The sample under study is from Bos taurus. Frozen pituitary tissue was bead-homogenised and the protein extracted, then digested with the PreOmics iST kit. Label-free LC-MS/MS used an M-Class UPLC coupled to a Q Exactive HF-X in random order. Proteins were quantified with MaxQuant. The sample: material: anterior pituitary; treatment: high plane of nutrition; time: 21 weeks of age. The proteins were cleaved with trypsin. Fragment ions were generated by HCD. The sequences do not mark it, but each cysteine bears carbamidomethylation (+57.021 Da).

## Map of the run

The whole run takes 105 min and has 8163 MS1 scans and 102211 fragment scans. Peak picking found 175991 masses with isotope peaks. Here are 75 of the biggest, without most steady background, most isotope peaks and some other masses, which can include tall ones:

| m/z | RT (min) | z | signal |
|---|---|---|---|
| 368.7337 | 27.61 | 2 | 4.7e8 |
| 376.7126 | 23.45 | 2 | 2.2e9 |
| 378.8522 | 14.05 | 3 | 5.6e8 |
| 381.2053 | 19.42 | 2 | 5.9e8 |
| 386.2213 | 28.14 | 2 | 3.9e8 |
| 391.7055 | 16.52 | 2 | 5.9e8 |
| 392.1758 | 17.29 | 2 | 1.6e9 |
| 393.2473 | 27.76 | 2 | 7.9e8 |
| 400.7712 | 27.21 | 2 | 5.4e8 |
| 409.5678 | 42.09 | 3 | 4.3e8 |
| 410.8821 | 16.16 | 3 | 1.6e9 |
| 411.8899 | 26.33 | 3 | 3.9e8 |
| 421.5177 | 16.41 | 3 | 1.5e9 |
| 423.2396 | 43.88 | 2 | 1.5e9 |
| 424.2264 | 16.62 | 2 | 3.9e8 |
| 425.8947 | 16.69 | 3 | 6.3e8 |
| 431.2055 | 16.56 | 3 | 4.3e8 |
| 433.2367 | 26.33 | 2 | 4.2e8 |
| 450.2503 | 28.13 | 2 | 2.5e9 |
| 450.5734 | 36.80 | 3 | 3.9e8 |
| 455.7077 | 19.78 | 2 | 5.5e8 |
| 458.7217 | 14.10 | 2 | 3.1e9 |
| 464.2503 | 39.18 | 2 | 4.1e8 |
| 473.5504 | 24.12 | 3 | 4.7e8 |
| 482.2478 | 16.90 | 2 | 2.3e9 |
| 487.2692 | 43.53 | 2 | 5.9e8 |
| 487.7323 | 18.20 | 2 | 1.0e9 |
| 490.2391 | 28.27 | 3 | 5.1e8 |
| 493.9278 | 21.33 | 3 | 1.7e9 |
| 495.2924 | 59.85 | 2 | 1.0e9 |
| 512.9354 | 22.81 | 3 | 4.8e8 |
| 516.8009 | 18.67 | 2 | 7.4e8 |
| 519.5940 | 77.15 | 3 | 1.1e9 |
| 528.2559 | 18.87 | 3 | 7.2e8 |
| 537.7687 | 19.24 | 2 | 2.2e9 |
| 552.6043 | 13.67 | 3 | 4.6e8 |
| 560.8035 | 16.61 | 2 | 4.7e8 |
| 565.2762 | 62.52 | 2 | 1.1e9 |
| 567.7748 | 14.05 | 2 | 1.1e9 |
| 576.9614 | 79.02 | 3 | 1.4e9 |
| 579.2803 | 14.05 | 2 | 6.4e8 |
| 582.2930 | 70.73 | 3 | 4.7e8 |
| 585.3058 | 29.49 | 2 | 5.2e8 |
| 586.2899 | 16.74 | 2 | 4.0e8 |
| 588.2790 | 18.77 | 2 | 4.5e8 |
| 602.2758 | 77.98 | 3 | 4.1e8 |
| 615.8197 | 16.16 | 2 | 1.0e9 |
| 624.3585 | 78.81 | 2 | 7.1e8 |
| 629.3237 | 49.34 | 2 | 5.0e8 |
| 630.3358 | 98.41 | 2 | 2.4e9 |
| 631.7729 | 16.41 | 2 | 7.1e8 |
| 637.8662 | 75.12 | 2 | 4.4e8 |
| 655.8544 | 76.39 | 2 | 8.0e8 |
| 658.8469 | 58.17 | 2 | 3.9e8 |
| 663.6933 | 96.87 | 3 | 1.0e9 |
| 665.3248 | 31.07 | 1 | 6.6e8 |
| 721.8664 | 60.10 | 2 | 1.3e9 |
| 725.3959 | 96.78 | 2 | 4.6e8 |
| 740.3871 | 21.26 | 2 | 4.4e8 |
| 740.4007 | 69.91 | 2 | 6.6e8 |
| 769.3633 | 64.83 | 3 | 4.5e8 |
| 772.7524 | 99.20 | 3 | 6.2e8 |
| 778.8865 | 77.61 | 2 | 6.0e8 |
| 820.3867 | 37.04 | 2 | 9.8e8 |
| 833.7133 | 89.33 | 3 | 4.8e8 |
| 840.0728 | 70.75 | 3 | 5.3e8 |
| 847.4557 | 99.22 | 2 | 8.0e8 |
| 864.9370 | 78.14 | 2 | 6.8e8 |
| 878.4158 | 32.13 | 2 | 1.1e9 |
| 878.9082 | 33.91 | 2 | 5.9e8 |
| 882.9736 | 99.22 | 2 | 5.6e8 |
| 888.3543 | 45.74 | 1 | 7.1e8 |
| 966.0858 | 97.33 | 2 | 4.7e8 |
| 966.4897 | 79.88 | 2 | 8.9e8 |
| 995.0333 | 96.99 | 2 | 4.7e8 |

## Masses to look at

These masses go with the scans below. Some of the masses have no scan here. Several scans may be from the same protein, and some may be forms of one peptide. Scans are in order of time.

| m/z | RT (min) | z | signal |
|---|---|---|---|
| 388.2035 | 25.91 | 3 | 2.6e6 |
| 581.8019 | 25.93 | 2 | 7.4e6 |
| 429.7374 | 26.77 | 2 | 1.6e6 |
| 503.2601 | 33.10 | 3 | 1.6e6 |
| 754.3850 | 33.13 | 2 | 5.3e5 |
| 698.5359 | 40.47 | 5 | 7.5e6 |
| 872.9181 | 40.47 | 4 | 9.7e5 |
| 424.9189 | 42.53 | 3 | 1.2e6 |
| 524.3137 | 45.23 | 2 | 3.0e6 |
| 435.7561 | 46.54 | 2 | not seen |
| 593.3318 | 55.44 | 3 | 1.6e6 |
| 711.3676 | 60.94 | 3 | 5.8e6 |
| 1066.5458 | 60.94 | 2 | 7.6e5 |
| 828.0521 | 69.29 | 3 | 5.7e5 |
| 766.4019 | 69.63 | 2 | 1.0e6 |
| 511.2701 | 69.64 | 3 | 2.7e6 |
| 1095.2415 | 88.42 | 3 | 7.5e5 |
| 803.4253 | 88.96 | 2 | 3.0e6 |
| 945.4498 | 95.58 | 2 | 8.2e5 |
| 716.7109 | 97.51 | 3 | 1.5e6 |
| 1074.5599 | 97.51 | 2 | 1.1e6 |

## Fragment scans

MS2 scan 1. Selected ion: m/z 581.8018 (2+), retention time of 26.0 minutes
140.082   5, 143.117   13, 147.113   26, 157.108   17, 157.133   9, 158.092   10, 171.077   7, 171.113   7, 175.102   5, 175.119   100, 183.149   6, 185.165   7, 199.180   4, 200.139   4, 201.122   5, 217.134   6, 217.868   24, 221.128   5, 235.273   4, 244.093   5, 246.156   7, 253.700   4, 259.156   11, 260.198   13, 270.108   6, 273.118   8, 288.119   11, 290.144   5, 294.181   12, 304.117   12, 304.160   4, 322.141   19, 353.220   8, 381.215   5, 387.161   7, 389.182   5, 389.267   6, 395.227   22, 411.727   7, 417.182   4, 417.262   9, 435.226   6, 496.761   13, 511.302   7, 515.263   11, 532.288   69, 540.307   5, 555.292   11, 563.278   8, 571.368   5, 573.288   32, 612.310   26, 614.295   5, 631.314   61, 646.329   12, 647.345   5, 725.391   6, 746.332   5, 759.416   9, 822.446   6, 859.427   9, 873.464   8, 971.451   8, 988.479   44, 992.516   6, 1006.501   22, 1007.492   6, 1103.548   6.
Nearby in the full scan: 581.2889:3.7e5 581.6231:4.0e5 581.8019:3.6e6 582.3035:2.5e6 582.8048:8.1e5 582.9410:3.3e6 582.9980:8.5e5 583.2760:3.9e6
Assigned peaks: y(1) +R = 175.119 | y(2) +D = 290.144 | y(5) +NLN = 631.314 | y(6) +D = 746.332 | y(7) +I = 859.427 | y(8) +F = 1006.501 | b(3) +RFI = 417.262 | b(4) +D = 532.288 | b(5) +N = 646.329 | b(6) +L = 759.416 | b(7) +N = 873.464 | b(8) +D = 988.479 | y(1)-H2O = 157.108 | y(1)-NH3 = 158.092 | y(2)-NH3 = 273.118 | y(3)-NH3 = 387.161 | y(5)-NH3 = 614.295 | b(4)-NH3 = 515.263 | b(8)-NH3 = 971.451 | a(3) = 389.267 | prec-NH3(2+) = 573.288
Best candidate: RFIDNLNDR
Match confidence: firm, 99%

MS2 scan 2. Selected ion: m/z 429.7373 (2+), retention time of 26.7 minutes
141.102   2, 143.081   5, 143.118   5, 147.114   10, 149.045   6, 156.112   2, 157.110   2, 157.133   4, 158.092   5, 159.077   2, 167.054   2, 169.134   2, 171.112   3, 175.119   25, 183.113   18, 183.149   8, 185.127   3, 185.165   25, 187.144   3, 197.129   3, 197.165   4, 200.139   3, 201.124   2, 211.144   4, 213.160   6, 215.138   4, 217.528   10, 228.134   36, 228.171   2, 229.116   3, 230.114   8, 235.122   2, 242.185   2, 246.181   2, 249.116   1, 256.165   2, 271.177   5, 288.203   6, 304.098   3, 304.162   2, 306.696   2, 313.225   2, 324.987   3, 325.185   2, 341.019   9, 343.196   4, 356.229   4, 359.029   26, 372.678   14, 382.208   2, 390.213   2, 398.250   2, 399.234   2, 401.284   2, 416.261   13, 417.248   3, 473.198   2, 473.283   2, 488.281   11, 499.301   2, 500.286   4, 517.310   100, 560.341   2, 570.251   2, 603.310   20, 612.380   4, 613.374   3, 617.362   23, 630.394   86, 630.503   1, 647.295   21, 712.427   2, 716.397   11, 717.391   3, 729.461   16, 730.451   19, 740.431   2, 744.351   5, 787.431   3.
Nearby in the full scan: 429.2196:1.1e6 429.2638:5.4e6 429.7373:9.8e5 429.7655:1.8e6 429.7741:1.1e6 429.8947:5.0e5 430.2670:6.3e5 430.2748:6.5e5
Assigned peaks: y(1) +R = 175.119 | y(2) +E = 304.162 | y(3) +I = 417.248 | y(4) +A = 488.281 | y(5) +D = 603.310 | y(6) +L = 716.397 | y(7) +A = 787.431 | b(2) +AA = 143.081 | b(3) +L = 256.165 | y(1)-H2O = 157.110 | y(1)-NH3 = 158.092 | y(3)-H2O = 399.234 | a(3) = 228.171
Best candidate: AALDAIER
Match confidence: good, 90%

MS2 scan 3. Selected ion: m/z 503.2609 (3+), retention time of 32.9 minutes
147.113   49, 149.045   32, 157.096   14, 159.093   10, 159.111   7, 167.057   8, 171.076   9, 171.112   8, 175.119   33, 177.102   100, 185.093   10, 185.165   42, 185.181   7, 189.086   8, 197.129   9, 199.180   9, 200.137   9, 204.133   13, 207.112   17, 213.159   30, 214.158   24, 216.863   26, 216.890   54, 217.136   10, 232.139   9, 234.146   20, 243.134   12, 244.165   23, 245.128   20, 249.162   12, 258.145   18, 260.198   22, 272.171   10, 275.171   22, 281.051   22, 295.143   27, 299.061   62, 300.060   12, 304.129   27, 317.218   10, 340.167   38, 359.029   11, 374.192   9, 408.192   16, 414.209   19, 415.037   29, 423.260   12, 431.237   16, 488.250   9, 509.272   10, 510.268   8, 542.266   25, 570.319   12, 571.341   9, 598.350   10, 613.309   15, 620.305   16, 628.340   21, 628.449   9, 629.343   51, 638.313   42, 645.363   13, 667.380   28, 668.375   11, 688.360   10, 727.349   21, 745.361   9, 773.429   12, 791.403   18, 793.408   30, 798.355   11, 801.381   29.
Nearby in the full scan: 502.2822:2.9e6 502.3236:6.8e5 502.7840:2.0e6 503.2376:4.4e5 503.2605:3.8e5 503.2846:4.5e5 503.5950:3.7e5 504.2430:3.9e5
Assigned peaks: y(1) +K = 147.113 | y(2) +I = 260.198 | y(3) +Y = 423.260 | y(5) +PF = 667.380 | b(3) +RQE = 414.209 | b(4) +Q = 542.266 | b(5) +A = 613.309 | b(6) +N = 727.349
Best candidate: RQEQANNPFYIK
Match confidence: good, 90%

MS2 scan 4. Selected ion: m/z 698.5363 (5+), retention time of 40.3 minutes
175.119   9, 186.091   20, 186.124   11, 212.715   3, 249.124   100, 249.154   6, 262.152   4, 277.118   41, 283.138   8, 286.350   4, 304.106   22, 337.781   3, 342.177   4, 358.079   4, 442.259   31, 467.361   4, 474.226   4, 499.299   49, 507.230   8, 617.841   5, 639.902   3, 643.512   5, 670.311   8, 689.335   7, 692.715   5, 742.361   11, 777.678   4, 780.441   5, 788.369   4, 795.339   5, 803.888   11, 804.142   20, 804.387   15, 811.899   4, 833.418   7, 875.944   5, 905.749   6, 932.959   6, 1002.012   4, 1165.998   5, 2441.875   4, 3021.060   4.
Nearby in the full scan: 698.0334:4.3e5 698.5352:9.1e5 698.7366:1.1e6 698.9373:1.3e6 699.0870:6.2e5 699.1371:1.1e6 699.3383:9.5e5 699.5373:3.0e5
Assigned peaks: y(1) +R = 175.119 | y(4) +PNI = 499.299 | y(7)(2+) +LRD = 442.259 | y(10)(2+) +HVD = 617.841 | y(14)(2+) = 875.944 | y(15)(2+) +N = 932.959 | b(2) +FE = 277.118 | a(2) = 249.124 | internal PGQ = 283.138 | internal PGQSH = 507.230
Best candidate: FEPGQSHAGVVQYSHNQMQEHVDLRDPNIR
Match confidence: good, 90%

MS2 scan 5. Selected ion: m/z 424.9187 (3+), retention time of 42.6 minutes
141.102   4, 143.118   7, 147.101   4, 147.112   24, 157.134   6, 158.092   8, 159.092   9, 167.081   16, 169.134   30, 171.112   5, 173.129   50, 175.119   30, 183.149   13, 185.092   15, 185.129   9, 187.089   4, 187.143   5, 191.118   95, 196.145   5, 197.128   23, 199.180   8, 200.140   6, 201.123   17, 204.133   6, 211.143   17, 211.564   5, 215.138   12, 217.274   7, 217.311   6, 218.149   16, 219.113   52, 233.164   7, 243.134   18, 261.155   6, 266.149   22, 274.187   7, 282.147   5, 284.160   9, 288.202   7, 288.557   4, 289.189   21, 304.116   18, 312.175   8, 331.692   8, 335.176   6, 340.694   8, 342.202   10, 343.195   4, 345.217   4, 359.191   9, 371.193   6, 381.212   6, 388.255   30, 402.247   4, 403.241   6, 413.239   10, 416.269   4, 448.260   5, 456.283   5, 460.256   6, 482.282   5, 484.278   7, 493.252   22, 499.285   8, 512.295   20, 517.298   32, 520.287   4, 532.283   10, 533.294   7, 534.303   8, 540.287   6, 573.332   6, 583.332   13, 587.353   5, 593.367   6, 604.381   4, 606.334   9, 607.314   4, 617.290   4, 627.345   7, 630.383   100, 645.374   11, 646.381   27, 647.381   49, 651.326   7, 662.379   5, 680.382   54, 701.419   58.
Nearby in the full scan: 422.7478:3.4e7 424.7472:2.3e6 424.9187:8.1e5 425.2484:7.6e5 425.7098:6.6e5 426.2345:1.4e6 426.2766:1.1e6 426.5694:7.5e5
Assigned peaks: y(1) +R = 175.119 | y(2) +H = 312.175 | y(4) +TV = 512.295 | y(5) +A = 583.332 | y(6) +P = 680.382 | y(6)(2+) = 340.694 | y(9)(2+) +PSV = 482.282 | b(2) +LP = 211.143 | b(6) = 593.367 | y(1)-NH3 = 158.092 | y(6)-H2O = 662.379 | y(6)-H2O(2+) = 331.692 | a(2) = 183.149
Best candidate: LPVPSVPATVHR
Match confidence: firm, 99%

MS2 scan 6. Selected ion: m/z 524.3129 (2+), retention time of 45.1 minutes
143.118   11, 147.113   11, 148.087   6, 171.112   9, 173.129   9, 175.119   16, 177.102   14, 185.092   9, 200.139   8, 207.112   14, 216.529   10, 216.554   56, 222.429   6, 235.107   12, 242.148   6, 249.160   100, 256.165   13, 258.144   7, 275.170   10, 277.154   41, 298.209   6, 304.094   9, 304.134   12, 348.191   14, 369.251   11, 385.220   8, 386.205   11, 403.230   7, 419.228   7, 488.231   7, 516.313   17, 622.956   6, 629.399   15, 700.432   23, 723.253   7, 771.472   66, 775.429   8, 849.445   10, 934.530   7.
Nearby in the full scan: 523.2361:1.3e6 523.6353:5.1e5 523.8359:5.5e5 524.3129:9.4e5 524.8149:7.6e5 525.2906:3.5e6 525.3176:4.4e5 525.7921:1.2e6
Assigned peaks: y(1) +K = 147.113 | y(2) +Q = 275.170 | y(3) +Q = 403.230 | y(4) +L = 516.313 | y(5) +I = 629.399 | y(6) +A = 700.432 | y(7) +A = 771.472 | y(8) +Y = 934.530 | b(2) +LY = 277.154 | b(3) +A = 348.191 | b(4) +A = 419.228 | y(2)-NH3 = 258.144 | y(3)-H2O = 385.220 | y(3)-NH3 = 386.205 | a(2) = 249.160 | internal YA-CO = 207.112 | internal YA = 235.107 | internal LQ = 242.148 | internal AAI = 256.165 | internal AAIL = 369.251
Best candidate: LYAAILQQK
Match confidence: firm, 99%

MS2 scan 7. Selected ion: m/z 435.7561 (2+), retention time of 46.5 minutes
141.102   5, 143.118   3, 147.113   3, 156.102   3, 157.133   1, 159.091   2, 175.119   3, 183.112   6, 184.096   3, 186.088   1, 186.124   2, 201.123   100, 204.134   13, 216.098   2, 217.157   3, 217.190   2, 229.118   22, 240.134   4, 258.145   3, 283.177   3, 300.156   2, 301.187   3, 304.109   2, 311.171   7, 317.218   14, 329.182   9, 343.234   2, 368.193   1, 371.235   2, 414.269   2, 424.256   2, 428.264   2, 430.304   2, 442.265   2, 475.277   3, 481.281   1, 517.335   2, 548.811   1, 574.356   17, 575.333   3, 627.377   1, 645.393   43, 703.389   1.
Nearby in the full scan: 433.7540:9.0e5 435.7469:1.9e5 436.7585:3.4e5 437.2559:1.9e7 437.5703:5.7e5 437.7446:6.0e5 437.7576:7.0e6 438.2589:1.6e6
Assigned peaks: y(1) +K = 147.113 | y(2) +G = 204.134 | y(3) +I = 317.218 | y(4) +P = 414.269 | b(4) = 329.182 | y(2)-H2O = 186.124 | b(4)-H2O = 311.171 | b(5)-H2O = 368.193 | a(4) = 301.187
Best candidate: AAVSGAPIGK
Match confidence: firm, 99%

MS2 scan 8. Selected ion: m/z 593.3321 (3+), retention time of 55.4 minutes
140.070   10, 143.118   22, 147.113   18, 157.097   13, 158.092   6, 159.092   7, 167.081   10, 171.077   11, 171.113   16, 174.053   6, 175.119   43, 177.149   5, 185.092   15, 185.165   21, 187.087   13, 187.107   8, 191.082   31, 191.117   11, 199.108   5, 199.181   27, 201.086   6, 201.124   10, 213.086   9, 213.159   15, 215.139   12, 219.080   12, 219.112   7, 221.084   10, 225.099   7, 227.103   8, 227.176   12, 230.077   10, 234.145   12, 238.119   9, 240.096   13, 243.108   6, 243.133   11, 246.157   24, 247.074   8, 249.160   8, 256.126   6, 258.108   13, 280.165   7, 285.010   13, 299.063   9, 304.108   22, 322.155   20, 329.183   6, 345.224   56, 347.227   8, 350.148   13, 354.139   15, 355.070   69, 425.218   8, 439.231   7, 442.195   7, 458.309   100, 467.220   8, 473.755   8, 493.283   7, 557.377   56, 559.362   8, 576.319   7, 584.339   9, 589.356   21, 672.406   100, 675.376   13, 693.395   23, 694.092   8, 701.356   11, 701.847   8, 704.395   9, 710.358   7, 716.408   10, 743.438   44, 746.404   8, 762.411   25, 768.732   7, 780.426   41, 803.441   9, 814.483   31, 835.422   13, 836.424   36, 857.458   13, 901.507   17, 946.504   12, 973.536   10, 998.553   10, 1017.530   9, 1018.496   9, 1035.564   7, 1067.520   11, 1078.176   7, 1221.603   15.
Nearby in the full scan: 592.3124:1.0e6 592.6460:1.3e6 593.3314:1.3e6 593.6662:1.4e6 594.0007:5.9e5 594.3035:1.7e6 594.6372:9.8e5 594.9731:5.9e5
Assigned peaks: y(1) +R = 175.119 | y(2) +A = 246.157 | y(3) +V = 345.224 | y(4) +L = 458.309 | y(5) +V = 557.377 | y(6) +D = 672.406 | y(7) +A = 743.438 | y(8) +A = 814.483 | y(9) +S = 901.507 | y(10) +P = 998.553 | b(2) +LL = 227.176 | b(4) +EH = 493.283 | b(6) +TV = 693.395 | b(7) +S = 780.426 | b(12) = 1221.603 | y(1)-NH3 = 158.092 | b(5)-H2O = 576.319 | b(6)-H2O = 675.376 | b(7)-H2O = 762.411 | b(9)-H2O = 946.504 | b(9)-H2O(2+) = 473.755 | b(10)-H2O = 1017.530 | a(2) = 199.181 | internal VA-CO = 143.118 | internal SP-CO = 157.097 | internal SP-H2O = 167.081 | internal VA = 171.113 | internal SP = 185.092 | internal VL-CO = 185.165 | internal VS = 187.107 | internal TV = 201.124 | internal VL = 213.159 | internal LE-CO = 215.139 | internal LE = 243.133 | internal AAD = 258.108 | internal HTVS = 425.218 | internal PSAAD = 442.195
Best candidate: LLEHTVSPSAADVLVAR
Match confidence: firm, 99%

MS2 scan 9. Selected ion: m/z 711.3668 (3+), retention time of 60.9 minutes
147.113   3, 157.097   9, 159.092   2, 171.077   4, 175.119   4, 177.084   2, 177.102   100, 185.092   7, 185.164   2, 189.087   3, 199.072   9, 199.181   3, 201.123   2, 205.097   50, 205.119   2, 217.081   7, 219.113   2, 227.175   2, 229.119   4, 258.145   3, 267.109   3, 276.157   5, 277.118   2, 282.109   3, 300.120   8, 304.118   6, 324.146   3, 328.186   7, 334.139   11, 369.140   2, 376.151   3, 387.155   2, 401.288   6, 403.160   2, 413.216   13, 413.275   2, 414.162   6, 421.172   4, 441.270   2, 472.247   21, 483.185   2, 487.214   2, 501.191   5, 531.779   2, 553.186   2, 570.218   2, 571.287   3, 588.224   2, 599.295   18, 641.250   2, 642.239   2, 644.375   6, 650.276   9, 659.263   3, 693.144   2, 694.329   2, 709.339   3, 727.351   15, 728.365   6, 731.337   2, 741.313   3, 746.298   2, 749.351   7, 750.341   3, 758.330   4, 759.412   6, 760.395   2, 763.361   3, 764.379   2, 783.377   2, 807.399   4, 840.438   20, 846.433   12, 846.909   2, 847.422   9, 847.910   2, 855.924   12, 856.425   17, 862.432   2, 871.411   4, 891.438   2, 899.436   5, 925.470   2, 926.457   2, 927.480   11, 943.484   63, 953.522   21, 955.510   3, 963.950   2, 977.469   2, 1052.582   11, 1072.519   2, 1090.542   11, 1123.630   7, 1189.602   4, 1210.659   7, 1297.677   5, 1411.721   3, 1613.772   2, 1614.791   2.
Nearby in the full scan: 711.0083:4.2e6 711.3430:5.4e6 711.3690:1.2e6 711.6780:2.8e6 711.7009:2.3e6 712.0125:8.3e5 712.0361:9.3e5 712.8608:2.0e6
Assigned peaks: y(1) +R = 175.119 | y(3) +LL = 401.288 | y(5) +QD = 644.375 | y(7) +SD = 846.433 | y(8) +P = 943.484 | y(8)(2+) = 472.247 | b(2) +ID = 229.119 | b(3) +V = 328.186 | b(4) +I = 441.270 | b(8) = 927.480 | b(9) +Y = 1090.542 | b(10) +V = 1189.602 | y(8)-H2O = 925.470 | y(8)-NH3 = 926.457 | y(12)-H2O(2+) = 709.339 | a(2) = 201.123 | a(4) = 413.275 | internal PSD-H2O = 282.109 | internal PSD = 300.120 | internal KQDD = 487.214
Best candidate: IDVIKQDDYVPSDQDLLR
Match confidence: firm, 99%

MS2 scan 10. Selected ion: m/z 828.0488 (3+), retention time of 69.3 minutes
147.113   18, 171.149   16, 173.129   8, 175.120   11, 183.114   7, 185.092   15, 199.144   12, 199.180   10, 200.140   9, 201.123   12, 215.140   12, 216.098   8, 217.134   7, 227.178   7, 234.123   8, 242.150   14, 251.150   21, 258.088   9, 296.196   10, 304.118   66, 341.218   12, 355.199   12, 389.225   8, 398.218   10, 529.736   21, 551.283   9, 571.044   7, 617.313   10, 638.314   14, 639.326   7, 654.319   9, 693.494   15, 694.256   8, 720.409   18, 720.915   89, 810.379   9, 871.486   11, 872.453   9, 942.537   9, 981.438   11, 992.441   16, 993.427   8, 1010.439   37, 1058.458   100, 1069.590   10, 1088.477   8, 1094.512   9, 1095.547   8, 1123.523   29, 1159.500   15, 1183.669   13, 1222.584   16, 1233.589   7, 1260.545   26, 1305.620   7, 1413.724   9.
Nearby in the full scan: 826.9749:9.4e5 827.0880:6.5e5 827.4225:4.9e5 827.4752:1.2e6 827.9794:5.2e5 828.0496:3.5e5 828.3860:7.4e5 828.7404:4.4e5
Assigned peaks: y(1) +K = 147.113 | y(3)(2+) +FA = 183.114 | y(5) +DA = 551.283 | y(6) +S = 638.314 | y(9) +PCY = 1058.458 | y(9)(2+) = 529.736 | y(10) +T = 1159.500 | y(11) +T = 1260.545 | y(17)(2+) = 992.441 | b(2) +LH = 251.150 | b(3) +F = 398.218 | b(8) = 1010.439 | b(9) +L = 1123.523 | b(10) +V = 1222.584 | y(2)-H2O = 200.140 | y(2)-NH3 = 201.123 | b(11)-H2O = 1305.620
Best candidate: LHFTCTSYLVTTPCYSDAFAK
Match confidence: firm, 99%

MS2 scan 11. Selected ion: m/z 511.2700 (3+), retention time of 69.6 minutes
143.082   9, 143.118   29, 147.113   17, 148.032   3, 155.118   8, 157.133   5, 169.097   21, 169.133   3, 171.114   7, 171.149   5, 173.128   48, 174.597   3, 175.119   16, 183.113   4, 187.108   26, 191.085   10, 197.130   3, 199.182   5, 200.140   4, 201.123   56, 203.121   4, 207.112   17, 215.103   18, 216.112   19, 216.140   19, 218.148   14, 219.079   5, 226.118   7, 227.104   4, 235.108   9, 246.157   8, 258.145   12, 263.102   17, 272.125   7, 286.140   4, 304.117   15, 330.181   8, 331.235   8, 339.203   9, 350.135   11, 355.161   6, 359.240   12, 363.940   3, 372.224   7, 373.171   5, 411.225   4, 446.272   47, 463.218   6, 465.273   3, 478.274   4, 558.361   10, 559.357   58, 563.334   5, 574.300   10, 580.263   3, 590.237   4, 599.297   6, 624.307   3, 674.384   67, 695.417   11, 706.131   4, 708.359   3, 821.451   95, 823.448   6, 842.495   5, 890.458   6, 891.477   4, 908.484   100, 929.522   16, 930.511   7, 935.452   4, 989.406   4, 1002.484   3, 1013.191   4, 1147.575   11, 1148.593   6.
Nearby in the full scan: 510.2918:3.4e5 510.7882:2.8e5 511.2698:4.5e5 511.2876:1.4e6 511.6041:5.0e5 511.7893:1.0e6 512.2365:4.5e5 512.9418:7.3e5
Assigned peaks: y(1) +K = 147.113 | y(2) +A = 218.148 | y(3) +L = 331.235 | y(5) +NL = 558.361 | y(6) +H = 695.417 | y(7) +F = 842.495 | y(8) +S = 929.522 | y(10)(2+) +SM = 574.300 | b(2) +VD = 215.103 | b(3) +G = 272.125 | y(2)-H2O = 200.140 | y(2)-NH3 = 201.123 | y(13)-NH3(2+) = 708.359 | a(2) = 187.108 | internal GIS = 258.145 | internal DGI = 286.140 | internal DGIS = 373.171
Best candidate: VDGISMSFHNLLAK
Match confidence: firm, 99%

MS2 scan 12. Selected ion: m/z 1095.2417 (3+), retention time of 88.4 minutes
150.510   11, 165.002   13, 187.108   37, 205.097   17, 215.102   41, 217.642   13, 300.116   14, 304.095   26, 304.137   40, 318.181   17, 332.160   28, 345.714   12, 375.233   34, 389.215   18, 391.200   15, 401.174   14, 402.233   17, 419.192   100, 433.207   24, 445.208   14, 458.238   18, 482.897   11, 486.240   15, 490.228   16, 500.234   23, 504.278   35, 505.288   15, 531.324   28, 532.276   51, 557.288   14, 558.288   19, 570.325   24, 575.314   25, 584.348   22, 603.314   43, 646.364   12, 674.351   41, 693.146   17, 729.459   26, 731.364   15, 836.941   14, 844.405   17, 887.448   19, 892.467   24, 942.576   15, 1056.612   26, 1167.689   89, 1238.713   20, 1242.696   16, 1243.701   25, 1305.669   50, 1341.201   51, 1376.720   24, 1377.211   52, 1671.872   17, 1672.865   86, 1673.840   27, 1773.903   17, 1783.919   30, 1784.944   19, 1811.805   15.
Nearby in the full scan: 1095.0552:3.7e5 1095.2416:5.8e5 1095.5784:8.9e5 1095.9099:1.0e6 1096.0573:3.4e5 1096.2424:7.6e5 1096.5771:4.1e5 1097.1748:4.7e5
Assigned peaks: y(7) = 729.459 | y(9) +GR = 942.576 | y(11) +PQ = 1167.689 | y(11)(2+) = 584.348 | y(12) +A = 1238.713 | y(17) = 1783.919 | y(17)(2+) = 892.467 | y(25)(2+) = 1305.669 | y(26)(2+) +A = 1341.201 | y(27)(2+) +A = 1376.720 | b(2) +DV = 215.102 | b(4) +FG = 419.192 | b(5) +L = 532.276 | b(6) +A = 603.314 | b(7) +A = 674.351 | b(8) +G = 731.364 | a(2) = 187.108 | a(4) = 391.200 | a(5) = 504.278 | a(6) = 575.314 | internal FG = 205.097 | internal FGL = 318.181 | internal FGLA = 389.215 | y(27)(2+) iso1 = 1377.211
Best candidate: DVFGLAAGSDQLNVISCQGLAPQGRP[Oxidation]GISLVK
Match confidence: speculative, 35%
Other contenders: other (fair, 65%)

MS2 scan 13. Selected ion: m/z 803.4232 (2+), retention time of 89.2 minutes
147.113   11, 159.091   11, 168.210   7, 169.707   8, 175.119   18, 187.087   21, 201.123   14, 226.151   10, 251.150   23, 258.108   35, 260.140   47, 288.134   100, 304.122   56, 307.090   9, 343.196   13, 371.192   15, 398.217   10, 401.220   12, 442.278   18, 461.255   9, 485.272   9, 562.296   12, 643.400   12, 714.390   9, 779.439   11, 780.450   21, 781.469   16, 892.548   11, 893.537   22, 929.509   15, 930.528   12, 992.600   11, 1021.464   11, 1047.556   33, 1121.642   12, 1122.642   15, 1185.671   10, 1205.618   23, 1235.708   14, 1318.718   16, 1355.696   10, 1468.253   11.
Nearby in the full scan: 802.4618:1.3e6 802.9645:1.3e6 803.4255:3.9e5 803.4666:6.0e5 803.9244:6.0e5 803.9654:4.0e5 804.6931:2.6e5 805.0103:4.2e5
Assigned peaks: y(1) +K = 147.113 | y(3) +WQ = 461.255 | y(4) +T = 562.296 | y(8) = 1047.556 | y(10) +GT = 1205.618 | y(11) +L = 1318.718 | b(2) +TW = 288.134 | b(3) +L = 401.220 | a(2) = 260.140 | W immonium = 159.091
Best candidate: TWLGTPIQFTWQK
Match confidence: firm, 99%

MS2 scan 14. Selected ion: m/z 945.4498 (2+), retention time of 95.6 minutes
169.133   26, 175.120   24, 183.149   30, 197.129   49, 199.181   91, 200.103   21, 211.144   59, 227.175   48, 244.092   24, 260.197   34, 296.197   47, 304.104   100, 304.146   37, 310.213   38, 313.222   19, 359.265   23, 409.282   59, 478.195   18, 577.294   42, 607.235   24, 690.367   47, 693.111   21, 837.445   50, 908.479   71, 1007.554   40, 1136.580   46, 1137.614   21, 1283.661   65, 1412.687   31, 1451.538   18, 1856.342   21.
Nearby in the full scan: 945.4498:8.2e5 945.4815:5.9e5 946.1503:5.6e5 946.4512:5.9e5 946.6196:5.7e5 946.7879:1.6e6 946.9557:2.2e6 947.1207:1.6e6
Assigned peaks: y(1) +R = 175.120 | y(5) = 577.294 | y(6) +L = 690.367 | y(7) +F = 837.445 | y(8) +A = 908.479 | y(9) +V = 1007.554 | y(10) +E = 1136.580 | y(11) +F = 1283.661 | y(12) +E = 1412.687 | b(4) = 478.195 | b(5) +E = 607.235
Best candidate: FSDQEFEVAFLSSVER
Match confidence: firm, 99%

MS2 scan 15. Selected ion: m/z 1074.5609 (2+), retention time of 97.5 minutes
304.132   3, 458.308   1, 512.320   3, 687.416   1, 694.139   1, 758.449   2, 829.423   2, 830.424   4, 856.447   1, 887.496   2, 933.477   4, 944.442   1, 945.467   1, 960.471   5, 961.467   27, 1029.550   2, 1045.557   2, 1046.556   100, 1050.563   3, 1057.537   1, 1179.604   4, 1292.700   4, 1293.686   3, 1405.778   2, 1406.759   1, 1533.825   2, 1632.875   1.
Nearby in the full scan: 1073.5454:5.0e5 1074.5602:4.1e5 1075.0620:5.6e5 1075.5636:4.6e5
Assigned peaks: y(4) = 458.308 | y(7) +SAA = 687.416 | y(8) +A = 758.449 | y(9) +E = 887.496 | y(10) +Y = 1050.563 | y(11) +E = 1179.604 | y(12) +L = 1292.700 | y(13) +L = 1405.778 | y(14) +Q = 1533.825 | y(15) +V = 1632.875 | b(8) = 856.447 | y(5)-NH3 = 512.320
Best candidate: LEGSEVQLLEYEASAAGLIR
Match confidence: good, 90%

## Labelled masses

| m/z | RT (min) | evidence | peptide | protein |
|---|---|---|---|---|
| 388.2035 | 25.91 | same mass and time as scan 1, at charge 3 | RFIDNLNDR | COL6A1 |
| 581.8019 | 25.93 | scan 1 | RFIDNLNDR | COL6A1 |
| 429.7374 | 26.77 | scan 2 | AALDAIER | CPT1B |
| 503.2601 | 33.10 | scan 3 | RQEQANNPFYIK | AP3D1 |
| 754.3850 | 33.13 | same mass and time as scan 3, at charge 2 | RQEQANNPFYIK | AP3D1 |
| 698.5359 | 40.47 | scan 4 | FEPGQSHAGVVQYSHNQMQEHVDLRDPNIR | COL6A1 |
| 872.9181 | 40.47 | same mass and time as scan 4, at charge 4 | FEPGQSHAGVVQYSHNQMQEHVDLRDPNIR | COL6A1 |
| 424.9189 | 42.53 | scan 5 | LPVPSVPATVHR | CPT1B |
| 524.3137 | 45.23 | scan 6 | LYAAILQQK | AP3D1 |
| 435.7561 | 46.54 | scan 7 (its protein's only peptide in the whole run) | AAVSGAPIGK | OGFOD1 (rests on one peptide) |
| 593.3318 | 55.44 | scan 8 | LLEHTVSPSAADVLVAR | ASPSCR1 |
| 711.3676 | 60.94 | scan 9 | IDVIKQDDYVPSDQDLLR | GNAS |
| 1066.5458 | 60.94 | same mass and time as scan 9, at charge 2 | IDVIKQDDYVPSDQDLLR | GNAS |
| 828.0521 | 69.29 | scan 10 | LHFTCTSYLVTTPCYSDAFAK | AP3D1 |
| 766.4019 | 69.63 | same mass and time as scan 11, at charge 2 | VDGISMSFHNLLAK | AP3D1 |
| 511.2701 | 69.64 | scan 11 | VDGISMSFHNLLAK | AP3D1 |
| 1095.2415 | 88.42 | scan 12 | DVFGLAAGSDQLNVISCQGLAPQGRP[Oxidation]GISLVK (only a guess) | COL6A1, if the peptide is right |
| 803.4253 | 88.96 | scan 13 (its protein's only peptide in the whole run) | TWLGTPIQFTWQK | WDR19 (rests on one peptide) |
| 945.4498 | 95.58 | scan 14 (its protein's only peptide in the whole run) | FSDQEFEVAFLSSVER | ALG11 (rests on one peptide) |
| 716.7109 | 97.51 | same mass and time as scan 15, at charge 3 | LEGSEVQLLEYEASAAGLIR | DPP3 |
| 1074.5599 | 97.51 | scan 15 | LEGSEVQLLEYEASAAGLIR | DPP3 |

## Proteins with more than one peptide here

- Scans 1 and 4: 2 peptides of Collagen alpha-1(VI) chain (COL6A1, E1BI98). These scans cover residues 68-76 and 653-682 of its 1027 residues. Scan 12 may belong here too.
- Scans 2 and 5: 2 peptides of Carnitine O-palmitoyltransferase 1, muscle isoform (CPT1B, Q58DK1). These scans cover residues 175-186 and 406-413 of its 771 residues.
- Scans 3, 6, 10 and 11: 4 peptides of AP-3 complex subunit delta-1 (AP3D1, Q865S1). These scans cover residues 529-537, 673-684, 1094-1114 and 1128-1141 of its 1207 residues.